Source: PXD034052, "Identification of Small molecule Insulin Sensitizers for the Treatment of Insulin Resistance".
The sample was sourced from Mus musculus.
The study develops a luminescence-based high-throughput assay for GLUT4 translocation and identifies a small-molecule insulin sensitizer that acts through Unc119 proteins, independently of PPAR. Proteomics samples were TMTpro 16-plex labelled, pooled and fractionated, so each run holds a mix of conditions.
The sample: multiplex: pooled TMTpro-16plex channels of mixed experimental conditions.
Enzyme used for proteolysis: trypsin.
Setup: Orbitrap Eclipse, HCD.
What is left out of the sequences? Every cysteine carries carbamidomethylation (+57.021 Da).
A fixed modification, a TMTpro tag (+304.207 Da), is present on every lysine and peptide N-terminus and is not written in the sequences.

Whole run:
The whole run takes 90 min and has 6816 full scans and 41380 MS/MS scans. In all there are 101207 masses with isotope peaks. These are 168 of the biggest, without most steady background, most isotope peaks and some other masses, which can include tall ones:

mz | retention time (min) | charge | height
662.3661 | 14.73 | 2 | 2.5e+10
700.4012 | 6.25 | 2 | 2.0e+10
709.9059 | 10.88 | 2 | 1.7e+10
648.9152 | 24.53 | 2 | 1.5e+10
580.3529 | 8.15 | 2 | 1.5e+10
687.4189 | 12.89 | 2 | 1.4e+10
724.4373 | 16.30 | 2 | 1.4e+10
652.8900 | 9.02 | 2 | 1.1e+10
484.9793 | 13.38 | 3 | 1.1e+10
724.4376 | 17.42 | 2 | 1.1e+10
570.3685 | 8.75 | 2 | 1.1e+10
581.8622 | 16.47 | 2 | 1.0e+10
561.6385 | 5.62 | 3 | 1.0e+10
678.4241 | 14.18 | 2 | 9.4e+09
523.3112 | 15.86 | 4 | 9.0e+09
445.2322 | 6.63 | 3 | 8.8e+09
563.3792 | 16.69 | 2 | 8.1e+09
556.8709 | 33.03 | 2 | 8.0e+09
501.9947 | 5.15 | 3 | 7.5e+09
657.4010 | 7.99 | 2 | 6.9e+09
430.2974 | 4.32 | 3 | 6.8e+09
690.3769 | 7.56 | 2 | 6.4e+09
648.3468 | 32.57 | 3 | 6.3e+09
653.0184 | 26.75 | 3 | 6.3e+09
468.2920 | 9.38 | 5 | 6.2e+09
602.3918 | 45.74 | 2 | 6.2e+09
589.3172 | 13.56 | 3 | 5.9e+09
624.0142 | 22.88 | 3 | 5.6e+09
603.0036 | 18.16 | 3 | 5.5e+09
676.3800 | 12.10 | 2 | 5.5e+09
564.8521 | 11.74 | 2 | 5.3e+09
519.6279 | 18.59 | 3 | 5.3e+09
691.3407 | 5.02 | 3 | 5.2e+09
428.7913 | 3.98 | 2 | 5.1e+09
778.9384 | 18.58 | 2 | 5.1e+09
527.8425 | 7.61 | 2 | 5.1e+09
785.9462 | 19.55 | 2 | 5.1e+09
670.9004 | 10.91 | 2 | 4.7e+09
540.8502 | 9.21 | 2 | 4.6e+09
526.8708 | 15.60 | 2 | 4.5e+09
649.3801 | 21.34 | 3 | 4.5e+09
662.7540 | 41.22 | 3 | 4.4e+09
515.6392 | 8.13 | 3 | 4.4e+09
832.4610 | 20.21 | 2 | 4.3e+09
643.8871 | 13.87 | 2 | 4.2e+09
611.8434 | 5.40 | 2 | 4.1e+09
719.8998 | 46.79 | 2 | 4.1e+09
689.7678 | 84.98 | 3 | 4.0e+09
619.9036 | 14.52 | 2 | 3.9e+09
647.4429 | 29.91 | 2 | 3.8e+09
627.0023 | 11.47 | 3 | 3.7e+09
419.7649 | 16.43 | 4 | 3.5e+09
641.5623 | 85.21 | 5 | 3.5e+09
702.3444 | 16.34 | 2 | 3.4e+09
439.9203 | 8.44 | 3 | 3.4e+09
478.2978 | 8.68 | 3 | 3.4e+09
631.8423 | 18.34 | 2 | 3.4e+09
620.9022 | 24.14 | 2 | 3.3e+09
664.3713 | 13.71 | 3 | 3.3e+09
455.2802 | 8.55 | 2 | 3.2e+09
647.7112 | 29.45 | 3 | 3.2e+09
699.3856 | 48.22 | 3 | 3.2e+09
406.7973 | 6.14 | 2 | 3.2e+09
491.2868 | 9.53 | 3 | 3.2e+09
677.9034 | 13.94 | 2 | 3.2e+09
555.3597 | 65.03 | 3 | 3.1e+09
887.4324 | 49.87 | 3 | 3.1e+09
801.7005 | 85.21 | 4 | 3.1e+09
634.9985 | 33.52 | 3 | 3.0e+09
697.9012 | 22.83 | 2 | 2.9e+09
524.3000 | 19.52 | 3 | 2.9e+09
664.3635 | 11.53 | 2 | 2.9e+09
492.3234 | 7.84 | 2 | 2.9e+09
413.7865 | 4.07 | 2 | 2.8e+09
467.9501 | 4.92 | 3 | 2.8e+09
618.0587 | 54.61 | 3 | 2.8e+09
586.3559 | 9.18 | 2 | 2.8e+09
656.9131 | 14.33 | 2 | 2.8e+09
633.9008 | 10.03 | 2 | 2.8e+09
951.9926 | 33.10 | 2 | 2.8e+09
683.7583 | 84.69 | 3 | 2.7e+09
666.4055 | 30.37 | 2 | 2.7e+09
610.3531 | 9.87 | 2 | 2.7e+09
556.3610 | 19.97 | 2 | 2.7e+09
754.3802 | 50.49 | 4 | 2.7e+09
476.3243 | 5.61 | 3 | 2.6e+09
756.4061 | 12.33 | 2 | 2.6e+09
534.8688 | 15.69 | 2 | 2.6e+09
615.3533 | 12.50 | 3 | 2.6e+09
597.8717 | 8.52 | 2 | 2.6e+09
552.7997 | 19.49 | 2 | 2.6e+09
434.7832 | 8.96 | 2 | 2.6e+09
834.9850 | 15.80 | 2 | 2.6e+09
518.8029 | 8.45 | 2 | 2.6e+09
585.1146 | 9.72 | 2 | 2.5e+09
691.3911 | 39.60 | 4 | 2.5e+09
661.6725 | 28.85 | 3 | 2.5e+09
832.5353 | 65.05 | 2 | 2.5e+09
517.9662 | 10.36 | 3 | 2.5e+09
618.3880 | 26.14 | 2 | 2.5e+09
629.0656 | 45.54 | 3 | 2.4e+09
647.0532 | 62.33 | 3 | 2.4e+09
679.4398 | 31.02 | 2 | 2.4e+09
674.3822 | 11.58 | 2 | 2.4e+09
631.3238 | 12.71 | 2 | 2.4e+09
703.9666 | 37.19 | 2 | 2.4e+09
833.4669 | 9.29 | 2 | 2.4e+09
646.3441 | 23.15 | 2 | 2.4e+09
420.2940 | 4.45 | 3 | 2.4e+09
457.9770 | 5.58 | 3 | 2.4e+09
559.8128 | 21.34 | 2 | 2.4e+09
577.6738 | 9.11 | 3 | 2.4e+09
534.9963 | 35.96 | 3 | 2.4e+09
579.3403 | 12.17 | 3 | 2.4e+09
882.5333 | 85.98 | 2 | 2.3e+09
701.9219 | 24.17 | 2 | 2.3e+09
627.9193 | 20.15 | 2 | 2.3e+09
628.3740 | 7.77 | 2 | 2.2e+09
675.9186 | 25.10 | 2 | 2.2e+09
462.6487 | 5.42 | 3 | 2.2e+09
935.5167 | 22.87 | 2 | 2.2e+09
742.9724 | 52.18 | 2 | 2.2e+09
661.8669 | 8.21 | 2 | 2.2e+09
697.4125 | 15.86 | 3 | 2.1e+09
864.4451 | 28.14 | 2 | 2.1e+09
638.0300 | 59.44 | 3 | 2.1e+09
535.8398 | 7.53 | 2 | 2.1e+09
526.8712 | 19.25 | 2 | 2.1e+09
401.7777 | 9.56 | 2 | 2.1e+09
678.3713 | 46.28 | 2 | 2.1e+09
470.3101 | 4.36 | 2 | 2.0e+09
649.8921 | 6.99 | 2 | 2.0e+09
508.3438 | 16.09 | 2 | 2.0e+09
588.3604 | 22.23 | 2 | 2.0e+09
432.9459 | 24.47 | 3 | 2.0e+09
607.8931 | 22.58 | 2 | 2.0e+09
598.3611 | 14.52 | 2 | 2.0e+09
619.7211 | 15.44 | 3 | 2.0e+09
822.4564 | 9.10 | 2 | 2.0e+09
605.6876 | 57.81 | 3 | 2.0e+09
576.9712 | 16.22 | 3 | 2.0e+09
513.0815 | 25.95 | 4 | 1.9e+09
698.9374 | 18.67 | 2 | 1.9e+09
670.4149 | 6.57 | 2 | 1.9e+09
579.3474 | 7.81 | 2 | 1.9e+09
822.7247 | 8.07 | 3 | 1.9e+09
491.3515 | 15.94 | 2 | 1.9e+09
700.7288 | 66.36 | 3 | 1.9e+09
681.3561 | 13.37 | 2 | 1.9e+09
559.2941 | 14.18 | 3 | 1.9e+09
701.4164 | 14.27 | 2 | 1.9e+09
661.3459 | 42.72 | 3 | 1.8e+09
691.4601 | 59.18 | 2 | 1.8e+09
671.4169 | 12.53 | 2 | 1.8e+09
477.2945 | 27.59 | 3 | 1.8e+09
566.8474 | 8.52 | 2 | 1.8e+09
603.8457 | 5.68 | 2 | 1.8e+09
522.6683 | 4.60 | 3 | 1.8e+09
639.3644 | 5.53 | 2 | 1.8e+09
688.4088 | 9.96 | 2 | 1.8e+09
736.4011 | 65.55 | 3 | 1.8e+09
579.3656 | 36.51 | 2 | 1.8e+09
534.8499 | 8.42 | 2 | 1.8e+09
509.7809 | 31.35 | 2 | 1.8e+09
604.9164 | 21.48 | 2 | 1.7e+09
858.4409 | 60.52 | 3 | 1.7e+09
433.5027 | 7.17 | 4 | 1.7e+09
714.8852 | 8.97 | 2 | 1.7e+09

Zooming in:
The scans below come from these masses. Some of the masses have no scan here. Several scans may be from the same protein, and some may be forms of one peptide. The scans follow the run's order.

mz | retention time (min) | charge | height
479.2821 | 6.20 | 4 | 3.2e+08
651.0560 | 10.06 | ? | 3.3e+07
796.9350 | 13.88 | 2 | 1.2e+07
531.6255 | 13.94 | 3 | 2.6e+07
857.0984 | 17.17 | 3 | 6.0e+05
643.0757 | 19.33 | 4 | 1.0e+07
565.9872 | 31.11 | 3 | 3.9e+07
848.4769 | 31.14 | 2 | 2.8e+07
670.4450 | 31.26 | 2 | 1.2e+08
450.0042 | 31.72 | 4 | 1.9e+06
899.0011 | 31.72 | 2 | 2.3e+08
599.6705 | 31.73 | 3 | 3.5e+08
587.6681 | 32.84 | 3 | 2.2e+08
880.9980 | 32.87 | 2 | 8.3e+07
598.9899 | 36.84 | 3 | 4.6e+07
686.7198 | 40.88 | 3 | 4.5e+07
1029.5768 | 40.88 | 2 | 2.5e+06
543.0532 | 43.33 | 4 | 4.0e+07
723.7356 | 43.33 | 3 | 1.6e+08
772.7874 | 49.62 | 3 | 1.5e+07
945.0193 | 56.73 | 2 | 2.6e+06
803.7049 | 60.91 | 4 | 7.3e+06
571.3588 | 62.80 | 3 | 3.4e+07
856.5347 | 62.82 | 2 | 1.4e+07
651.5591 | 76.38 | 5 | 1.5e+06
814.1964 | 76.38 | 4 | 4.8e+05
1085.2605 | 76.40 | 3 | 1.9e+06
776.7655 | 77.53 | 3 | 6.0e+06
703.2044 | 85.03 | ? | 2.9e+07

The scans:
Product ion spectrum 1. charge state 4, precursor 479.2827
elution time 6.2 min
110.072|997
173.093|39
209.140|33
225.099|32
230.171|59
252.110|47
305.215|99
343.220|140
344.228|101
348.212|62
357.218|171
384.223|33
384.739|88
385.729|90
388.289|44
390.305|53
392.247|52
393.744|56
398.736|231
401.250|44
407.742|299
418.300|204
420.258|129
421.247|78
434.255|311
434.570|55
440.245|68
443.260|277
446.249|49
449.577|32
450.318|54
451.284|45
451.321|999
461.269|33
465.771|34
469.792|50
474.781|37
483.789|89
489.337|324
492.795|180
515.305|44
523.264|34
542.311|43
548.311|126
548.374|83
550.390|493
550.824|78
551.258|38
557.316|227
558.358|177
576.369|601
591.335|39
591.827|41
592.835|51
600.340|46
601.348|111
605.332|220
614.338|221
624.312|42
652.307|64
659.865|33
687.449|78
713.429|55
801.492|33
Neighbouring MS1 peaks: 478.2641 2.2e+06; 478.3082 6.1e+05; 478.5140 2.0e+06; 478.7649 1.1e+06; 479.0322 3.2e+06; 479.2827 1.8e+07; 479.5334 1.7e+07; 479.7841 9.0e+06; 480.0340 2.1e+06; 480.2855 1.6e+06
Annotated peaks:
451.321: y1
550.390: y2
687.449: y3
344.228: y3^2+
801.492: y4
401.250: y4^2+
465.771: y5^2+
515.305: y6^2+
550.824: y7^2+
601.348: y8^2+
418.300: b1
489.337: b2
576.369: b3
713.429: b4
357.218: b4^2+
407.742: b5^2+
443.260: b6^2+
492.795: b7^2+
557.316: b8^2+
614.338: b9^2+
542.311: y7-NH3^2+
592.835: y8-NH3^2+
558.358: b3-H2O
348.212: b4-H2O^2+
398.736: b5-H2O^2+
434.255: b6-H2O^2+
483.789: b7-H2O^2+
548.311: b8-H2O^2+
605.332: b9-H2O^2+
390.305: a1
548.374: a3
474.781: parent-H2O^4+
173.093: internal TA
225.099: internal SH
252.110: internal NH
110.072: Imm-H
305.215: whole tag
Candidates, best first:
* LASHTAVENHVK: secure
From: Ribose-5-phosphate isomerase (Rpia, P47968)

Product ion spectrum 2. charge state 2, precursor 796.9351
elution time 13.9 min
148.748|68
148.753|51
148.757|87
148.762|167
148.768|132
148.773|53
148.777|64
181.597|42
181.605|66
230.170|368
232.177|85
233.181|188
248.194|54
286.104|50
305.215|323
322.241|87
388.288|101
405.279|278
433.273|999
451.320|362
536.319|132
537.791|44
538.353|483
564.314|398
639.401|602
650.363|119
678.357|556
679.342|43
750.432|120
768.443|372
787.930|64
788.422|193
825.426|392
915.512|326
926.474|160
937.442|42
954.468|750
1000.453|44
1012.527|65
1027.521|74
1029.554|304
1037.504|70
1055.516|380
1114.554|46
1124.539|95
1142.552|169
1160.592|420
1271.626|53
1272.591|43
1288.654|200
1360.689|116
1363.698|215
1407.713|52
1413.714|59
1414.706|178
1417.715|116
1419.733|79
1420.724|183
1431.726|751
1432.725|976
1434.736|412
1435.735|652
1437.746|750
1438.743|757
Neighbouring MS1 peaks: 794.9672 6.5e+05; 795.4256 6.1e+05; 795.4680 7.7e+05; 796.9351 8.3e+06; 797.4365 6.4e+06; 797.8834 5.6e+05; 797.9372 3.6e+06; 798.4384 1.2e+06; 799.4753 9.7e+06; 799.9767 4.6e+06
Annotated peaks:
451.320: y1
538.353: y2
639.401: y3
768.443: y4
915.512: y5
1029.554: y6
1160.592: y7
433.273: b1
564.314: b2
678.357: b3
825.426: b4
954.468: b5
1055.516: b6
1142.552: b7
750.432: y4-H2O
1012.527: y6-NH3
937.442: b5-NH3
1037.504: b6-H2O
1124.539: b7-H2O
405.279: a1
536.319: a2
650.363: a3
926.474: a5
1027.521: a6
1114.554: a7
787.930: parent-H2O^2+
788.422: parent-NH3^2+
305.215: whole tag
Candidates, best first:
* QMNFETSK: secure
From: Non-selective voltage-gated ion channel VDAC1 (Vdac1, Q60932)

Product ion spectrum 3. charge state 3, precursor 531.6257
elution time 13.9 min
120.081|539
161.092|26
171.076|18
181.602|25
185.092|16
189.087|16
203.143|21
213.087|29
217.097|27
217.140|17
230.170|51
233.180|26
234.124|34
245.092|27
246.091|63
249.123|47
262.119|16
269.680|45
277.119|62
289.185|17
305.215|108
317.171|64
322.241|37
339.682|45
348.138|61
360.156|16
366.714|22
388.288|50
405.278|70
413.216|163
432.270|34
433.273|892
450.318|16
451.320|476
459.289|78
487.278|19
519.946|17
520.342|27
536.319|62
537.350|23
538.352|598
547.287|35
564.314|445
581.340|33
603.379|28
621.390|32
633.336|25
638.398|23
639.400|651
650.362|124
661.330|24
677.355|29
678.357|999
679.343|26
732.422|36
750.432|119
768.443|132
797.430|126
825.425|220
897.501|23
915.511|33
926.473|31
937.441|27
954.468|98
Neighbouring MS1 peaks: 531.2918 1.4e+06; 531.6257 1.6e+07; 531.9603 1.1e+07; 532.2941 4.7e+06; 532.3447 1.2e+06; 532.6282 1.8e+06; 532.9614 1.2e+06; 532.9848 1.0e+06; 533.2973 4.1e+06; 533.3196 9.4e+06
Same neutral mass as scan 2, at another charge and at about the same time. Recurring here: scan 2's b3, b4, b5, y1, y2, y3, y4 and y5.
Annotated peaks:
451.320: y1
538.352: y2
269.680: y2^2+
639.400: y3
768.443: y4
915.511: y5
433.273: b1
564.314: b2
678.357: b3
825.425: b4
954.468: b5
520.342: y2-H2O
621.390: y3-H2O
750.432: y4-H2O
897.501: y5-H2O
547.287: b2-NH3
661.330: b3-NH3
937.441: b5-NH3
405.278: a1
536.319: a2
650.362: a3
797.430: a4
926.473: a5
161.092: internal TS-CO
171.076: internal TS-H2O
189.087: internal TS
234.124: internal NF-CO
246.091: internal MN
249.123: internal FE-CO
262.119: internal NF
277.119: internal FE
120.081: Imm-F
305.215: whole tag
Candidates, best first:
* QMNFETSK: secure
From: Non-selective voltage-gated ion channel VDAC1 (Vdac1, Q60932)

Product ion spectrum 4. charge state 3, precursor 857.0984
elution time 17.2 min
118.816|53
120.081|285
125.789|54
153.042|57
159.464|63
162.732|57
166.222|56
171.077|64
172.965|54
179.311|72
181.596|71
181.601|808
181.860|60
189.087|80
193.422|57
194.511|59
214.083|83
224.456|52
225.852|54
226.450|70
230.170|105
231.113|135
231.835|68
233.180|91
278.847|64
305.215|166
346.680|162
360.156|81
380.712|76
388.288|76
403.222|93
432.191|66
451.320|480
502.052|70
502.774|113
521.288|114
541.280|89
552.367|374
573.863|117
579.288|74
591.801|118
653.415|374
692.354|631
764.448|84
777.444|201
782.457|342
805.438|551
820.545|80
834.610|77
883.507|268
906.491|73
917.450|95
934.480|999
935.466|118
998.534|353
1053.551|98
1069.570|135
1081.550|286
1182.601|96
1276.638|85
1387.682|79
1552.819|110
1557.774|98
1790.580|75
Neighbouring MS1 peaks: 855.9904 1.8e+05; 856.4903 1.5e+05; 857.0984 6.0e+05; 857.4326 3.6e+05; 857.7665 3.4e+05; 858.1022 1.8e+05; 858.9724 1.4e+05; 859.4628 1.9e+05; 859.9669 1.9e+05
Annotated peaks:
451.320: y1
552.367: y2
653.415: y3
782.457: y4
883.507: y5
998.534: y6
1069.570: y7
1387.682: y11
521.288: b2
692.354: b4
805.438: b5
934.480: b6
1081.550: b7
1182.601: b8
764.448: y4-H2O
917.450: b6-NH3
777.444: a5
906.491: a6
1053.551: a7
171.077: internal TS-H2O
189.087: internal TS
120.081: Imm-F
305.215: whole tag
Candidates, best first:
* SENGLEFTSSGSAN[+0.9840]TETTK: secure
From: Non-selective voltage-gated ion channel VDAC1 (Vdac1, Q60932)

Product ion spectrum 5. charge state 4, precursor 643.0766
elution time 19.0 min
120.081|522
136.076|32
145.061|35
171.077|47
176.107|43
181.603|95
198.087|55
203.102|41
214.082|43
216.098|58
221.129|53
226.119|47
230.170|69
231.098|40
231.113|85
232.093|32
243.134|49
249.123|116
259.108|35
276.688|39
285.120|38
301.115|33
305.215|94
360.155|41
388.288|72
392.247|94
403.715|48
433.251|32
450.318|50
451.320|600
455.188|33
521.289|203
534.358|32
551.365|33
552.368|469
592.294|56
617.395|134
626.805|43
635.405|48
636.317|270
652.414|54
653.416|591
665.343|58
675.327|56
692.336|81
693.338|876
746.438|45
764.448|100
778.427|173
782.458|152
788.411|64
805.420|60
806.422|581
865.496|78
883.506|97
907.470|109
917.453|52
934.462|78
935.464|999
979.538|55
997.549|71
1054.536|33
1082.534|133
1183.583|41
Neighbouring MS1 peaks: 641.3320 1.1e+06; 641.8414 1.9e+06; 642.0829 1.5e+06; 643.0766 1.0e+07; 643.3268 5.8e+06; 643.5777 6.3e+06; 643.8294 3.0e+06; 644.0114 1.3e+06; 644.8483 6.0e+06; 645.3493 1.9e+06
Same neutral mass as scan 4, in a different charge state, but 2 min later. A modification may sit on another residue here, which would move the fragments between the two sites. Shared peaks include scan 4's b2, y1, y2, y3, y4 and y5.
Annotated peaks:
451.320: y1
552.368: y2
276.688: y2^2+
653.416: y3
782.458: y4
883.506: y5
997.549: y6
392.247: b1
521.289: b2
636.317: b3
693.338: b4
806.422: b5
935.464: b6
1082.534: b7
1183.583: b8
534.358: y2-H2O
635.405: y3-H2O
764.448: y4-H2O
865.496: y5-H2O
433.251: y5-H2O^2+
979.538: y6-H2O
675.327: b4-H2O
788.411: b5-H2O
917.453: b6-H2O
665.343: a4
778.427: a5
907.470: a6
1054.536: a7
145.061: internal SG
198.087: internal NT-H2O
203.102: internal TT
214.082: internal SSG-H2O
216.098: internal NT
221.129: internal FT-CO
231.098: internal TE
231.113: internal FT-H2O
232.093: internal SSG
243.134: internal LE
249.123: internal FT
120.081: Imm-F
305.215: whole tag
Candidates, best first:
* SEN[+0.9840]GLEFTSSGSANTETTK: secure
From: Non-selective voltage-gated ion channel VDAC1 (Vdac1, Q60932)

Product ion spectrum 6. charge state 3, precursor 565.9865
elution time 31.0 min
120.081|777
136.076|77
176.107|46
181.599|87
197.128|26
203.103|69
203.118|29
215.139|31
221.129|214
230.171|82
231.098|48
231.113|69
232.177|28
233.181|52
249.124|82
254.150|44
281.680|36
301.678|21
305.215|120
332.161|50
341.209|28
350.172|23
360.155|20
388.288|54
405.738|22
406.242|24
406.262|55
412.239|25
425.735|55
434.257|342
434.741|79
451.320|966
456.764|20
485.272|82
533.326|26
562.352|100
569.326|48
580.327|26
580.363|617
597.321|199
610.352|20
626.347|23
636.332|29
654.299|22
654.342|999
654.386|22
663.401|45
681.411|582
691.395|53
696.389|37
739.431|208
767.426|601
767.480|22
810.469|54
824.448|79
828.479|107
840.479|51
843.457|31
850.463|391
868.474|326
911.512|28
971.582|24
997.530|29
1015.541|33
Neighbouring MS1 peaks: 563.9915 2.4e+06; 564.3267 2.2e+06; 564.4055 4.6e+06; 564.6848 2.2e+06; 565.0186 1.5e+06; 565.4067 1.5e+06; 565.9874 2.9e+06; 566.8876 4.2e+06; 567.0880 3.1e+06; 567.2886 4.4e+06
Annotated peaks:
451.320: y1
580.363: y2
681.411: y3
341.209: y3^2+
828.479: y4
434.257: b1
597.321: b2
654.342: b3
767.426: b4
868.474: b5
1015.541: b6
562.352: y2-H2O
281.680: y2-H2O^2+
663.401: y3-H2O
810.469: y4-H2O
405.738: y4-H2O^2+
911.512: y5-H2O
636.332: b3-H2O
850.463: b5-H2O
997.530: b6-H2O
406.262: a1
569.326: a2
626.347: a3
739.431: a4
840.479: a5
197.128: internal LT-H2O
203.103: internal TE-CO
215.139: internal LT
221.129: internal TF-CO
231.098: internal TE
231.113: internal TF-H2O
249.124: internal TF
332.161: internal TFT-H2O
350.172: internal TFT
120.081: Imm-F
136.076: Imm-Y
305.215: whole tag
Candidates, best first:
* EYGLTFTEK: secure
From: Non-selective voltage-gated ion channel VDAC1 (Vdac1, Q60932) (or a close relative)

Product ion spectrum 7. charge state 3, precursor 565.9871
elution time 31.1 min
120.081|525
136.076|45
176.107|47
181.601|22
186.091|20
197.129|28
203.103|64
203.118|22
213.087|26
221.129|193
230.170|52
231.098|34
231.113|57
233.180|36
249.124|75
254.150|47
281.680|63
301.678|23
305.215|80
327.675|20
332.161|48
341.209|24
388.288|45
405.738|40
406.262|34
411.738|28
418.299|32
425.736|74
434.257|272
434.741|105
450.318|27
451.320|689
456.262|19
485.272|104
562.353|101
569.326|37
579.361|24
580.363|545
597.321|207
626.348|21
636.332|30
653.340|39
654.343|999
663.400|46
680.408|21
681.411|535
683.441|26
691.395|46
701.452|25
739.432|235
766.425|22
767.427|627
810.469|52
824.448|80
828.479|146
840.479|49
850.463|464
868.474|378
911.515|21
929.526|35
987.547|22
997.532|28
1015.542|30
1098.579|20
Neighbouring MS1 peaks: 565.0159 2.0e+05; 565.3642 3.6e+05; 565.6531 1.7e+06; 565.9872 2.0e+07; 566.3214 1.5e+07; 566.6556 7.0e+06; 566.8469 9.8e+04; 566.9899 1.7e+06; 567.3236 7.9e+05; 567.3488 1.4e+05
The same precursor as scan 6 and at about the same time. The peaks in common include that scan's b4, b5, b6, y1, y2, y3, y3^2+ and y4.
Annotated peaks:
451.320: y1
580.363: y2
681.411: y3
341.209: y3^2+
828.479: y4
929.526: y5
434.257: b1
597.321: b2
654.343: b3
767.427: b4
868.474: b5
1015.542: b6
562.353: y2-H2O
281.680: y2-H2O^2+
663.400: y3-H2O
810.469: y4-H2O
405.738: y4-H2O^2+
911.515: y5-H2O
456.262: y5-H2O^2+
636.332: b3-H2O
850.463: b5-H2O
997.532: b6-H2O
1098.579: b7-H2O
406.262: a1
569.326: a2
626.348: a3
739.432: a4
840.479: a5
987.547: a6
203.103: internal TE-CO
213.087: internal TE-H2O
221.129: internal TF-CO
231.098: internal TE
231.113: internal TF-H2O
249.124: internal TF
120.081: Imm-F
136.076: Imm-Y
305.215: whole tag
Candidates, best first:
* EYGLTFTEK: secure
From: Non-selective voltage-gated ion channel VDAC1 (Vdac1, Q60932) (or a close relative)

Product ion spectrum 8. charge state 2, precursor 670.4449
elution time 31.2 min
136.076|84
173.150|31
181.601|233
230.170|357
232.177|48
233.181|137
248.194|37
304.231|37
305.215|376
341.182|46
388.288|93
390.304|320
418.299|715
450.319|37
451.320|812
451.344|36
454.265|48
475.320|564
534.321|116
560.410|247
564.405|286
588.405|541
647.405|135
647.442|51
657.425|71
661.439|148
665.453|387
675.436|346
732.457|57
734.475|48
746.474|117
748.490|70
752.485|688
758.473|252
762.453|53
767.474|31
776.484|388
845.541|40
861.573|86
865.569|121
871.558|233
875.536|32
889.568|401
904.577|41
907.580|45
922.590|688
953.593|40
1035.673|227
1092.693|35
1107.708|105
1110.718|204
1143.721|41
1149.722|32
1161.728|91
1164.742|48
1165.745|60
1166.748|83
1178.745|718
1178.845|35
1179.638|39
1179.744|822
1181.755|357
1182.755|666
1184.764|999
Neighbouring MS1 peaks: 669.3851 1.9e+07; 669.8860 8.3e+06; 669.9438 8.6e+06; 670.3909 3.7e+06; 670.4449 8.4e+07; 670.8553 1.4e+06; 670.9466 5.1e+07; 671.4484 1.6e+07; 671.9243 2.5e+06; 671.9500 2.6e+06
Annotated peaks:
451.320: y1
564.405: y2
665.453: y3
752.485: y4
865.569: y5
922.590: y6
418.299: b1
475.320: b2
588.405: b3
675.436: b4
776.484: b5
889.568: b6
647.442: y3-H2O
734.475: y4-H2O
904.577: y6-H2O
657.425: b4-H2O
758.473: b5-H2O
871.558: b6-H2O
390.304: a1
560.410: a3
748.490: a5
861.573: a6
661.439: parent-H2O^2+
305.215: whole tag
Candidates, best first:
* LGISTIK: probable
From: Glycine amidinotransferase, mitochondrial (Gatm, Q9D964)

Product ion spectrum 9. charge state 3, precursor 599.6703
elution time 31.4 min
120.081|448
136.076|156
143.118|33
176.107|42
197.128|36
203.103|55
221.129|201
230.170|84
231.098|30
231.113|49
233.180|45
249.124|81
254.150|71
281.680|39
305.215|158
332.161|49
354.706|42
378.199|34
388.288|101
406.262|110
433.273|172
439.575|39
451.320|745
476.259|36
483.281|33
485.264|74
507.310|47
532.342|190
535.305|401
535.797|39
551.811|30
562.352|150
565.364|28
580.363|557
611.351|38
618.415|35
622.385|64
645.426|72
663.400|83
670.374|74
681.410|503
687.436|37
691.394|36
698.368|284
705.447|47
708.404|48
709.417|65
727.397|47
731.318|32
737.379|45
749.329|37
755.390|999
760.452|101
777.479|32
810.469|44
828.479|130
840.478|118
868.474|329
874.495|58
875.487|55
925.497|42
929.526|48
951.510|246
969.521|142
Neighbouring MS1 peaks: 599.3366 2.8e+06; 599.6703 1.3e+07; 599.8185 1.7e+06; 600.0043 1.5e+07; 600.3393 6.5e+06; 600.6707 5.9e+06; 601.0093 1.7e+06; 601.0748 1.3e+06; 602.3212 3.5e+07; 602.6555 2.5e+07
Relative to scan 7, the neutral mass is about 101.05 Da heavier. Recurring here: scan 7's y1, y2, y3, y4 and y5. Shifted by that mass: scan 7's b1 to 535.305 (b2 here), b2 to 698.368 (b3 here), b3 to 755.390 (b4 here), b4 to 868.474 (b5 here), b5 to 969.521 (b6 here).
Annotated peaks:
451.320: y1
580.363: y2
681.410: y3
828.479: y4
929.526: y5
406.262: b1
535.305: b2
698.368: b3
755.390: b4
868.474: b5
969.521: b6
562.352: y2-H2O
281.680: y2-H2O^2+
663.400: y3-H2O
810.469: y4-H2O
737.379: b4-H2O
951.510: b6-H2O
507.310: a2
670.374: a3
727.397: a4
840.478: a5
203.103: internal TE-CO
221.129: internal TF-CO
231.098: internal TE
231.113: internal TF-H2O
249.124: internal TF
120.081: Imm-F
136.076: Imm-Y
305.215: whole tag
Candidates, best first:
* TEYGLTFTEK: secure
From: Non-selective voltage-gated ion channel VDAC1 (Vdac1, Q60932)

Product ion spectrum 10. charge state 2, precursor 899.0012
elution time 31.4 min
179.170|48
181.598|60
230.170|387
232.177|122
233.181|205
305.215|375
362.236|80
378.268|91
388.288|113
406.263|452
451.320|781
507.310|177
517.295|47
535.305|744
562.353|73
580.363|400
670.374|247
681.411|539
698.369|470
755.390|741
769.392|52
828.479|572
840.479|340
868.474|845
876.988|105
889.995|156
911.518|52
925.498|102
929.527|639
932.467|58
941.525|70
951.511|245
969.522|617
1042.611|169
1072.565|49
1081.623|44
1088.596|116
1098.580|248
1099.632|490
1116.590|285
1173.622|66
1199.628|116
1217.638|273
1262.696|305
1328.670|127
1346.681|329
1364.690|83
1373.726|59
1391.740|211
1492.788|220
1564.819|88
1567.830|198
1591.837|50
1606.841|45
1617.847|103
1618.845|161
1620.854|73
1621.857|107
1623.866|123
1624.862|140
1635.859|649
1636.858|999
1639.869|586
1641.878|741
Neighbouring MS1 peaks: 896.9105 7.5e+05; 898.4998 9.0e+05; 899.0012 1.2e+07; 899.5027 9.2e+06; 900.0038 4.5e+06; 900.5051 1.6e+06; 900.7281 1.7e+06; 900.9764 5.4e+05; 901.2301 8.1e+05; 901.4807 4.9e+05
Same neutral mass as scan 9, in a different charge state and at about the same time. Shared peaks include that scan's b4, b5, b6, y1, y2, y3, y4 and y5.
Annotated peaks:
451.320: y1
580.363: y2
681.411: y3
828.479: y4
929.527: y5
1042.611: y6
1099.632: y7
1262.696: y8
1391.740: y9
406.263: b1
535.305: b2
698.369: b3
755.390: b4
868.474: b5
969.522: b6
1116.590: b7
1217.638: b8
1346.681: b9
562.353: y2-H2O
911.518: y5-H2O
1081.623: y7-H2O
1373.726: y9-H2O
517.295: b2-H2O
951.511: b6-H2O
1098.580: b7-H2O
1199.628: b8-H2O
1328.670: b9-H2O
378.268: a1
507.310: a2
670.374: a3
840.479: a5
941.525: a6
1088.596: a7
889.995: parent-H2O^2+
305.215: whole tag
Candidates, best first:
* TEYGLTFTEK: secure
From: Non-selective voltage-gated ion channel VDAC1 (Vdac1, Q60932)

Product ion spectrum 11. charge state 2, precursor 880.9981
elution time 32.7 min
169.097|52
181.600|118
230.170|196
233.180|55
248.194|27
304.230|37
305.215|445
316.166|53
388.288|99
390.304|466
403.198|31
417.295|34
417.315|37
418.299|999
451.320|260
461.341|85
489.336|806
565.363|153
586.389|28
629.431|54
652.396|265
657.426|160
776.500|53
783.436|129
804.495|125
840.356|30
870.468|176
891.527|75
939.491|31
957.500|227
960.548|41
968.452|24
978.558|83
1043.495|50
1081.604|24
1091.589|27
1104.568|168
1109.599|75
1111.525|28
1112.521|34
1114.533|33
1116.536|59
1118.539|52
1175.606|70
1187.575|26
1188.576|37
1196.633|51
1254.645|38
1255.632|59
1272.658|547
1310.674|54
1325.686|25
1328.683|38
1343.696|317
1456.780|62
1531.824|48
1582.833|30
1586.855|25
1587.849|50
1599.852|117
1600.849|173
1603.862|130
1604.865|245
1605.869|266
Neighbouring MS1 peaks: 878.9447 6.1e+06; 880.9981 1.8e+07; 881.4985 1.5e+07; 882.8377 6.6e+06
Annotated peaks:
451.320: y1
565.363: y2
652.396: y3
783.436: y4
870.468: y5
957.500: y6
1104.568: y7
1175.606: y8
1272.658: y9
1343.696: y10
418.299: b1
489.336: b2
586.389: b3
657.426: b4
804.495: b5
891.527: b6
978.558: b7
1109.599: b8
1196.633: b9
1310.674: b10
939.491: y6-H2O
1254.645: y9-H2O
1255.632: y9-NH3
1325.686: y10-H2O
960.548: b7-H2O
1091.589: b8-H2O
390.304: a1
461.341: a2
629.431: a4
776.500: a5
1081.604: a8
169.097: internal AP
316.166: internal PAF
403.198: internal PAFS
305.215: whole tag
Candidates, best first:
* IAPAFSSMSNK: secure
From: Thioredoxin-like protein 1 (Txnl1, Q8CDN6)

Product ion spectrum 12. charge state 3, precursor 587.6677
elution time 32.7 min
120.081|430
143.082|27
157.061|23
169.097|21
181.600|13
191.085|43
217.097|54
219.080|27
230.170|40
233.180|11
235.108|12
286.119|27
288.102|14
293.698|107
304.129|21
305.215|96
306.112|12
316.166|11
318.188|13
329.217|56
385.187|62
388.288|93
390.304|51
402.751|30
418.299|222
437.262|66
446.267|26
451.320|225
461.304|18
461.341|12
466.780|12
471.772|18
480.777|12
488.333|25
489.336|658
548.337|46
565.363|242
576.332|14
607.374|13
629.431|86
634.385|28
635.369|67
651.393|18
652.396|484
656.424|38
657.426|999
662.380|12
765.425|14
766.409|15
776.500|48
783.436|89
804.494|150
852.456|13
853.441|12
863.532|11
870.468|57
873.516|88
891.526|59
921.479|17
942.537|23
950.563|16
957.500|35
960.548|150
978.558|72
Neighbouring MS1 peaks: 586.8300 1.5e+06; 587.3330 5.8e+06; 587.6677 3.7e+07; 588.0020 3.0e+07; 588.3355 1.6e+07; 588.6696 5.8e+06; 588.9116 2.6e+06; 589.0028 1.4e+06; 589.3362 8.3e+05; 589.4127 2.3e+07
The same neutral mass as scan 11, in a different charge state and at about the same time. Shared peaks include that scan's b6, b7, y1, y2, y3, y4, y5 and y6.
Annotated peaks:
451.320: y1
565.363: y2
652.396: y3
783.436: y4
870.468: y5
957.500: y6
418.299: b1
489.336: b2
657.426: b4
804.494: b5
891.526: b6
978.558: b7
548.337: y2-NH3
634.385: y3-H2O
635.369: y3-NH3
318.188: y3-NH3^2+
765.425: y4-H2O
766.409: y4-NH3
852.456: y5-H2O
853.441: y5-NH3
873.516: b6-H2O
960.548: b7-H2O
390.304: a1
461.341: a2
629.431: a4
776.500: a5
863.532: a6
950.563: a7
169.097: internal AP
191.085: internal SM-CO
217.097: internal FS-H2O
219.080: internal SM
235.108: internal FS
288.102: internal SSM-H2O
306.112: internal SSM
316.166: internal PAF
120.081: Imm-F
305.215: whole tag
Candidates, best first:
* IAPAFSSMSNK: secure
From: Thioredoxin-like protein 1 (Txnl1, Q8CDN6)

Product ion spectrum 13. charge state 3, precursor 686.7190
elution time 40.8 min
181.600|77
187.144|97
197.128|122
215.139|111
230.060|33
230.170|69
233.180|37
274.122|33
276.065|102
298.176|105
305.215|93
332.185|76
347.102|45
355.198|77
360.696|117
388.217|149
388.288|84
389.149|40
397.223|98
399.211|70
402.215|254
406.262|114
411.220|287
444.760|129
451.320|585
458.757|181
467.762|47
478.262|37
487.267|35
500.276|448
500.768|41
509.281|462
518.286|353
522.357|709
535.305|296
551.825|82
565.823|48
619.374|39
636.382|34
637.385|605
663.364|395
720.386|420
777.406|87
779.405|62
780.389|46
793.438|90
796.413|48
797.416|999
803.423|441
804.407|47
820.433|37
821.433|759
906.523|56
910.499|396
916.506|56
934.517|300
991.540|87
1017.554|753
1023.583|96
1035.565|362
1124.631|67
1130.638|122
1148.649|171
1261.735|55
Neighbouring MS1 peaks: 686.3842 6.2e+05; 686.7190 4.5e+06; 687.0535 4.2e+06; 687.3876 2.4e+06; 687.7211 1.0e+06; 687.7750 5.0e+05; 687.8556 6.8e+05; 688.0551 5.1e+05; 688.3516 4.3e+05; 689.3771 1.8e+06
Annotated peaks:
451.320: y1
522.357: y2
637.385: y3
797.416: y4
399.211: y4^2+
910.499: y5
1023.583: y6
1124.631: y7
406.262: b1
535.305: b2
663.364: b3
720.386: b4
821.433: b5
934.517: b6
1035.565: b7
1148.649: b8
1261.735: b9
619.374: y3-H2O
779.405: y4-H2O
780.389: y4-NH3
803.423: b5-H2O
804.407: b5-NH3
916.506: b6-H2O
1017.554: b7-H2O
1130.638: b8-H2O
793.438: a5
906.523: a6
187.144: internal TL-CO
197.128: internal TL-H2O
215.139: internal TL
274.122: internal LC
276.065: internal CD
347.102: internal CDA
389.149: internal LCD
305.215: whole tag
Candidates, best first:
* TEQGTLTLLCDAK: secure
From: Elongator complex protein 6 (Elp6, Q8BK75)

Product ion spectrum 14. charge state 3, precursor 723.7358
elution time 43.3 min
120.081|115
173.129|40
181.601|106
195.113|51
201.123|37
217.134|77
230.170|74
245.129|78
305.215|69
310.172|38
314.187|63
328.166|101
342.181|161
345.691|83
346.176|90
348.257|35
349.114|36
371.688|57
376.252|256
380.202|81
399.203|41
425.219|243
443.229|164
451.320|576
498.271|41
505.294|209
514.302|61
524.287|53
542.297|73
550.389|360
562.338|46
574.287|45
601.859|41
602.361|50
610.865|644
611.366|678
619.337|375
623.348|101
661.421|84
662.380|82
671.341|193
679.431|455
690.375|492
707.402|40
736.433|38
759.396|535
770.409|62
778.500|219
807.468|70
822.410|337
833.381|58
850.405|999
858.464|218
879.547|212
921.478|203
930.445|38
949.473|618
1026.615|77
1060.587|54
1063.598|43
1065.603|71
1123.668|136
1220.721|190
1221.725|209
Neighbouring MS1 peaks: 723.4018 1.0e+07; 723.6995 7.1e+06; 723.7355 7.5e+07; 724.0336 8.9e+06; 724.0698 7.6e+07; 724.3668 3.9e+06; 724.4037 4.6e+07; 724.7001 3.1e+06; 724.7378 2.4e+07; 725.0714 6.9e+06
Annotated peaks:
451.320: y1
550.389: y2
679.431: y3
778.500: y4
879.547: y5
1026.615: y6
1123.668: y7
562.338: y7^2+
1220.721: y8
610.865: y8^2+
376.252: b1
505.294: b2
619.337: b3
690.375: b4
850.405: b5
949.473: b6
661.421: y3-H2O
601.859: y8-H2O^2+
833.381: b5-NH3
348.257: a1
662.380: a4
822.410: a5
921.478: a6
173.129: internal TV-CO
195.113: internal PP
201.123: internal TV
217.134: internal PF-CO
245.129: internal PF
328.166: internal PFT-H2O
342.181: internal PPF
346.176: internal PFT
443.229: internal PPFT
542.297: internal PPFTV
574.287: internal PFTVE
671.341: internal PPFTVE
120.081: Imm-F
305.215: whole tag
602.361: y8-H2O^2+ isotope
611.366: y8^2+ isotope
1221.725: y8 isotope
Candidates, best first:
* AENACVPPFTVEVK: secure
From: Glycine amidinotransferase, mitochondrial (Gatm, Q9D964)

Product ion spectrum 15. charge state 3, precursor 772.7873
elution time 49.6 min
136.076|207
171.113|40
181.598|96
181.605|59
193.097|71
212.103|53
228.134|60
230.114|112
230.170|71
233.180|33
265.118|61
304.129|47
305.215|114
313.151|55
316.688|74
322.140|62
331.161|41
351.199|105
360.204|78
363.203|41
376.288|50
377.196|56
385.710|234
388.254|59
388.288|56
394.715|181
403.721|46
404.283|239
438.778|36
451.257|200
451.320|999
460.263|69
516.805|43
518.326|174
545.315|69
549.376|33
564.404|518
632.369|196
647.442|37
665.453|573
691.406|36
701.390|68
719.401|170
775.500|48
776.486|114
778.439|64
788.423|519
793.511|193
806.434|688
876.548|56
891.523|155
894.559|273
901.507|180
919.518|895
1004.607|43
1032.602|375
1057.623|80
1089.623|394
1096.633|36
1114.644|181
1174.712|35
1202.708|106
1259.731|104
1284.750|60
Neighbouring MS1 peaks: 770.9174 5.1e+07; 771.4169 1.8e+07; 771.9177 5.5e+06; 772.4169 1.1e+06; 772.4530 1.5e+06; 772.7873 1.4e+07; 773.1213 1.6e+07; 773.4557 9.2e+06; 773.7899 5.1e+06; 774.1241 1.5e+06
Annotated peaks:
451.320: y1
564.404: y2
665.453: y3
793.511: y4
894.559: y5
1057.623: y6
1114.644: y7
1284.750: y9
404.283: b1
518.326: b2
632.369: b3
719.401: b4
806.434: b5
919.518: b6
1032.602: b7
1089.623: b8
1202.708: b9
1259.731: b10
647.442: y3-H2O
775.500: y4-H2O
776.486: y4-NH3
388.254: y4-H2O^2+
876.548: y5-H2O
438.778: y5-H2O^2+
1096.633: y7-H2O
701.390: b4-H2O
788.423: b5-H2O
901.507: b6-H2O
376.288: a1
691.406: a4
778.439: a5
891.523: a6
1004.607: a7
1174.712: a9
171.113: internal IG
212.103: internal TQ-H2O
228.134: internal GLG
230.114: internal TQ
265.118: internal YT
304.129: internal GYT-H2O
313.151: internal TQT-H2O
322.140: internal GYT
331.161: internal TQT
136.076: Imm-Y
305.215: whole tag
Candidates, best first:
* VNNSSLIGLGYTQTLK: secure
From: Non-selective voltage-gated ion channel VDAC1 (Vdac1, Q60932)

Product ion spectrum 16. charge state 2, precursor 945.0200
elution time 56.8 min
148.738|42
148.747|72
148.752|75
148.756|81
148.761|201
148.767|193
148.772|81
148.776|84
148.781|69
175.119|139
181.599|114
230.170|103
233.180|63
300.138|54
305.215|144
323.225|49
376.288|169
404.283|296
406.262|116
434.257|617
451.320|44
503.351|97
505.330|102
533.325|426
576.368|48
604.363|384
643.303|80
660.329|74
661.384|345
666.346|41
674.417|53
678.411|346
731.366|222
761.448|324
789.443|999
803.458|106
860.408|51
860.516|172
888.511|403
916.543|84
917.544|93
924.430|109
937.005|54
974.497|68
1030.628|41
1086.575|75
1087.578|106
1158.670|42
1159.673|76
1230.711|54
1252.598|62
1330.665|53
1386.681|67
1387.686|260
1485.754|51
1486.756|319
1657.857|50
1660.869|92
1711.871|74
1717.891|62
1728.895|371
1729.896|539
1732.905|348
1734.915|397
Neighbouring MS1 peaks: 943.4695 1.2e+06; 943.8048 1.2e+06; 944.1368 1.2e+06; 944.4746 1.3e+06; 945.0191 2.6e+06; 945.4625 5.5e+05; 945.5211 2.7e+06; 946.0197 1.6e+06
Annotated peaks:
175.119: y1
660.329: y5
731.366: y6
860.408: y7
1086.575: y9
1386.681: y12
1485.754: y13
404.283: b1
503.351: b2
674.417: b4
803.458: b5
916.543: b6
1158.670: b8
643.303: y5-NH3
376.288: a1
305.215: whole tag
917.544: b6 isotope
Candidates, best first:
* VVGNEIIEAPMAWR: secure
From: Glycine amidinotransferase, mitochondrial (Gatm, Q9D964)

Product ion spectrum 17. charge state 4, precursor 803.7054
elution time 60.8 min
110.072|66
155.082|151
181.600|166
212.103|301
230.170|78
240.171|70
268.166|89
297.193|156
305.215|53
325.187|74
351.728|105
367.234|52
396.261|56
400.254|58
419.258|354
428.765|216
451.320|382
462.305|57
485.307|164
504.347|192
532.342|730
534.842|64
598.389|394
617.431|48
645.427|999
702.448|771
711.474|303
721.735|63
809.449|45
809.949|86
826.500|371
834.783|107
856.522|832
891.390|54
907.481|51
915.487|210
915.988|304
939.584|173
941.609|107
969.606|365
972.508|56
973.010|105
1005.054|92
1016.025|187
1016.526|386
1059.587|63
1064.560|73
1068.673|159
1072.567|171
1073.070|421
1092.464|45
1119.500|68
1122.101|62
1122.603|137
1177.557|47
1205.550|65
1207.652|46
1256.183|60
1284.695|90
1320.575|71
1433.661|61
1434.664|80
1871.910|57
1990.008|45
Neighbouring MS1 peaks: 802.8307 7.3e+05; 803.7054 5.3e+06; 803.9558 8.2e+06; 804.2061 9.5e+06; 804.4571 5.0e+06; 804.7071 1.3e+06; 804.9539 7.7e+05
Annotated peaks:
451.320: y1
598.389: y2
711.474: y3
826.500: y4
939.584: y5
809.449: y10^2+
915.487: y12^2+
972.508: y13^2+
1016.025: y14^2+
1072.567: y15^2+
1122.101: y16^2+
419.258: b1
532.342: b2
645.427: b3
702.448: b4
856.522: b6
969.606: b7
1068.673: b8
1064.560: b17-NH3^2+
504.347: a2
617.431: a3
941.609: a7
155.082: internal GP
212.103: internal NP
268.166: internal IGP
325.187: internal IGPG
367.234: internal PGLV
110.072: Imm-H
305.215: whole tag
809.949: y10^2+ isotope
915.988: y12^2+ isotope
973.010: y13^2+ isotope
1016.526: y14^2+ isotope
1073.070: y15^2+ isotope
1122.603: y16^2+ isotope
Candidates, best first:
* NIIGPGLVLSNPDRPCHQIDLFK: secure
From: Glycine amidinotransferase, mitochondrial (Gatm, Q9D964)

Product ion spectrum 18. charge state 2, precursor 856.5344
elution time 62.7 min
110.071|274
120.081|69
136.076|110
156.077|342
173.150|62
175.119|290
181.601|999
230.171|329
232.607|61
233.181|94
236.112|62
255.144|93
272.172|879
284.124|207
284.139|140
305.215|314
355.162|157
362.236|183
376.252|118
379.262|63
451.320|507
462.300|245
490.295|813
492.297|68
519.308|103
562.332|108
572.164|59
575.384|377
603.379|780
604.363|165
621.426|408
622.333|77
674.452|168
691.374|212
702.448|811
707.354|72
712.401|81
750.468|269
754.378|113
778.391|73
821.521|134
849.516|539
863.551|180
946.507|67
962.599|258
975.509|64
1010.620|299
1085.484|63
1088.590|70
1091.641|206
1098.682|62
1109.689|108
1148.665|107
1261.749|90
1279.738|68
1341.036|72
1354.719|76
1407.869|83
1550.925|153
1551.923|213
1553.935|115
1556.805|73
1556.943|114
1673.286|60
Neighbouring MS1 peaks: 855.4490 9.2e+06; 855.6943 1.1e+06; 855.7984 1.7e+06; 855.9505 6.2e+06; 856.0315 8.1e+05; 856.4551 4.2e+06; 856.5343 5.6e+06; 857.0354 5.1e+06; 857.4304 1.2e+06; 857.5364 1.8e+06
Annotated peaks:
451.320: y1
621.426: y3
750.468: y4
863.551: y5
1010.620: y6
1109.689: y7
362.236: b1
490.295: b2
603.379: b3
702.448: b4
849.516: b5
962.599: b6
1091.641: b7
1148.665: b8
1261.749: b9
462.300: a2
575.384: a3
674.452: a4
821.521: a5
120.081: Imm-F
305.215: whole tag
Candidates, best first:
* GQLVFLEGLK: secure
From: Elongator complex protein 6 (Elp6, Q8BK75)

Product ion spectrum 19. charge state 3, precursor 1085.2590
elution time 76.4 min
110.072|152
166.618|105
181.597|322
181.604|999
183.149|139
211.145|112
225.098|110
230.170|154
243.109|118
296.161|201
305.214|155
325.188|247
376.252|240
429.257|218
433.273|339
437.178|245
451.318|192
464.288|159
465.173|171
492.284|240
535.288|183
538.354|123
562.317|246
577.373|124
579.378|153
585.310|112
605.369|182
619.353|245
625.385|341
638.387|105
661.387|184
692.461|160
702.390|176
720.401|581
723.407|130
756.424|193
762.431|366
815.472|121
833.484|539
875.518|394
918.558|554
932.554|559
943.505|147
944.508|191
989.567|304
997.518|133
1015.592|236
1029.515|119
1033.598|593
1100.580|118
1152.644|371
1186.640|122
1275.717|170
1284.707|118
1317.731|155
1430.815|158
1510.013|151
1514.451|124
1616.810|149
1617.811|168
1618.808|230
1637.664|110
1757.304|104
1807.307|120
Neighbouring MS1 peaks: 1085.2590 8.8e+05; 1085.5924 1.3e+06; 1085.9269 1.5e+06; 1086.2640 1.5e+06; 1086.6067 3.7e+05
Annotated peaks:
451.318: y1
538.354: y2
625.385: y3
756.424: y4
1152.644: y7
1616.810: y11
376.252: b1
433.273: b2
619.353: b3
720.401: b4
833.484: b5
932.554: b6
1033.598: b7
702.390: b4-H2O
815.472: b5-H2O
1015.592: b7-H2O
296.161: internal TPP
465.173: internal PDDH
492.284: internal PPTPV
605.369: internal PPTPVI
110.072: Imm-H
305.214: whole tag
1617.811: y11 isotope
1618.808: y11 2nd isotope
Candidates, best first:
* AGWTIVTPPTPVIPDDHPLWMSSK: secure
From: Glycine amidinotransferase, mitochondrial (Gatm, Q9D964)

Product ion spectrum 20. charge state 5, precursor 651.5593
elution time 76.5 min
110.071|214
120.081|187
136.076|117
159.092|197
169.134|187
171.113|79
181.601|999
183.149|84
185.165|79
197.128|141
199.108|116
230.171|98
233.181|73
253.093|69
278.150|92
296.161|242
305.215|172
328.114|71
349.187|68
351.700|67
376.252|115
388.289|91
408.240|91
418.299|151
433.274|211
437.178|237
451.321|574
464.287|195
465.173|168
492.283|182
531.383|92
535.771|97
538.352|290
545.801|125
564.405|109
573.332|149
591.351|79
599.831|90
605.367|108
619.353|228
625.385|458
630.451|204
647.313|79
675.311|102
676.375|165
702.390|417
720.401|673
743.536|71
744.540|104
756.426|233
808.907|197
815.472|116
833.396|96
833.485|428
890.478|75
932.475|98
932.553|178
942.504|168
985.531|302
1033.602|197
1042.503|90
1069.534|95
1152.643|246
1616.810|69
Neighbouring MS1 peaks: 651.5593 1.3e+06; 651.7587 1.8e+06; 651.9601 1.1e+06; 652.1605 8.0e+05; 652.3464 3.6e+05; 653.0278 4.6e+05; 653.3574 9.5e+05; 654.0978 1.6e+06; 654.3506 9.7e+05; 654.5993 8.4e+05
Same neutral mass as scan 19, at another charge and at about the same time. The peaks in common include that scan's b6, b7, y1, y2, y3, y4, y7 and y11.
Annotated peaks:
451.321: y1
538.352: y2
625.385: y3
756.426: y4
942.504: y5
1152.643: y7
1616.810: y11
808.907: y11^2+
376.252: b1
433.274: b2
619.353: b3
720.401: b4
833.485: b5
932.553: b6
1033.602: b7
702.390: b4-H2O
815.472: b5-H2O
169.134: internal PV-CO
171.113: internal TP-CO
197.128: internal PV
199.108: internal TP
253.093: internal DH
278.150: internal TPP-H2O
296.161: internal TPP
328.114: internal PDD
465.173: internal PDDH
492.283: internal PPTPV
605.367: internal PPTPVI
675.311: internal PDDHPL
110.071: Imm-H
159.092: Imm-W
305.215: whole tag
Candidates, best first:
* AGWTIVTPPTPVIPDDHPLWMSSK: secure
From: Glycine amidinotransferase, mitochondrial (Gatm, Q9D964)

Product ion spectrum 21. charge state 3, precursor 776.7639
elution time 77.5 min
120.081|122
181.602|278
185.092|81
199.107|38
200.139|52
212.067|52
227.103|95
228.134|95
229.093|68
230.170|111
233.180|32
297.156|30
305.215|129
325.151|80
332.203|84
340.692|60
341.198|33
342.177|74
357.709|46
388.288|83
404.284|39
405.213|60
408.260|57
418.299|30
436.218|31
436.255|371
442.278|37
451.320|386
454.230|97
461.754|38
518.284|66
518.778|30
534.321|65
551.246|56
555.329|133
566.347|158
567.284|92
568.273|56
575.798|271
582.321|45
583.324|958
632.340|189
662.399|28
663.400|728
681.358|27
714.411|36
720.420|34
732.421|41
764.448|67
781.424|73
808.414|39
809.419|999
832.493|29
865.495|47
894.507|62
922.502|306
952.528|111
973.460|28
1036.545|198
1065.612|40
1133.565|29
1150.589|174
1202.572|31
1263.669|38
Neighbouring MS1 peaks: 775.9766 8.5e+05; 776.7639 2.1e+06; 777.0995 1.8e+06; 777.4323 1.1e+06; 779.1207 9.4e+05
Annotated peaks:
451.320: y1
566.347: y2
663.400: y3
332.203: y3^2+
764.448: y4
865.495: y5
952.528: y6
1065.612: y7
436.255: b1
583.324: b2
809.419: b4
922.502: b5
1036.545: b6
1150.589: b7
1263.669: b8
1133.565: b7-NH3
408.260: a1
555.329: a2
781.424: a4
894.507: a5
199.107: internal TP
200.139: internal LN-CO
227.103: internal PE
228.134: internal LN
229.093: internal NN
342.177: internal LNN
454.230: internal PELN
568.273: internal PELNN
681.358: internal PELNNL
120.081: Imm-F
305.215: whole tag
Candidates, best first:
* MFPELNNLLSTTPDK: secure
From: Elongator complex protein 6 (Elp6, Q8BK75)

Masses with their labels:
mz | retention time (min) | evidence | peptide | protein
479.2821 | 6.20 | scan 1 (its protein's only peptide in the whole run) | LASHTAVENHVK | Rpia (rests on one peptide)
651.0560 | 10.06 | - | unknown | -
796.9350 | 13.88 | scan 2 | QMNFETSK | Vdac1
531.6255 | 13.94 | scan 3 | QMNFETSK | Vdac1
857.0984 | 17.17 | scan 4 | SENGLEFTSSGSAN[+0.9840]TETTK | Vdac1
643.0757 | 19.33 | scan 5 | SEN[+0.9840]GLEFTSSGSANTETTK | Vdac1
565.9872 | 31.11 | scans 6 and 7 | EYGLTFTEK | Vdac1 (or a close relative)
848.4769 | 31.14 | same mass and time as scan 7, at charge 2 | EYGLTFTEK | Vdac1 (or a close relative)
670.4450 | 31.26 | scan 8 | LGISTIK | Gatm
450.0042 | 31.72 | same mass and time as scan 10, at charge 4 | TEYGLTFTEK | Vdac1
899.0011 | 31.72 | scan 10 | TEYGLTFTEK | Vdac1
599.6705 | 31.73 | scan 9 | TEYGLTFTEK | Vdac1
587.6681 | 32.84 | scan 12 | IAPAFSSMSNK | Txnl1
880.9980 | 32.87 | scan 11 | IAPAFSSMSNK | Txnl1
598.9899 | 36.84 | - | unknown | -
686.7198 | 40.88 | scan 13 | TEQGTLTLLCDAK | Elp6
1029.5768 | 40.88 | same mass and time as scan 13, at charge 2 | TEQGTLTLLCDAK | Elp6
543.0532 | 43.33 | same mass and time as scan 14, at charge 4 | AENACVPPFTVEVK | Gatm
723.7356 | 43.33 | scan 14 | AENACVPPFTVEVK | Gatm
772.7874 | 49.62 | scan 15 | VNNSSLIGLGYTQTLK | Vdac1
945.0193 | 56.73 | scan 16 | VVGNEIIEAPMAWR | Gatm
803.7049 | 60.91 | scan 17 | NIIGPGLVLSNPDRPCHQIDLFK | Gatm
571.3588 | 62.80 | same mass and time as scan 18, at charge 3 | GQLVFLEGLK | Elp6
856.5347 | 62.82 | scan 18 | GQLVFLEGLK | Elp6
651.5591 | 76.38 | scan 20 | AGWTIVTPPTPVIPDDHPLWMSSK | Gatm
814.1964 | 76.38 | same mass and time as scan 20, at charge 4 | AGWTIVTPPTPVIPDDHPLWMSSK | Gatm
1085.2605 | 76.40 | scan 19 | AGWTIVTPPTPVIPDDHPLWMSSK | Gatm
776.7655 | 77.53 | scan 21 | MFPELNNLLSTTPDK | Elp6
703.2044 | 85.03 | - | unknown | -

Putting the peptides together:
- Scans 2, 3, 4, 5, 6, 7, 9, 10 and 15: 5 peptides of Non-selective voltage-gated ion channel VDAC1 (Vdac1, Q60932). These scans cover residues 48-66, 78-87, 167-174 and 250-265 of its 296 residues. 1 of the peptides could also come from a close relative.
- Scans 8, 14, 16, 17, 19 and 20: 5 peptides of Glycine amidinotransferase, mitochondrial (Gatm, Q9D964). These scans cover residues 83-96, 174-187, 309-331, 333-356 and 386-392 of its 423 residues.
- Scans 13, 18 and 21: 3 peptides of Elongator complex protein 6 (Elp6, Q8BK75). These scans cover residues 1-28 and 79-88 of its 266 residues.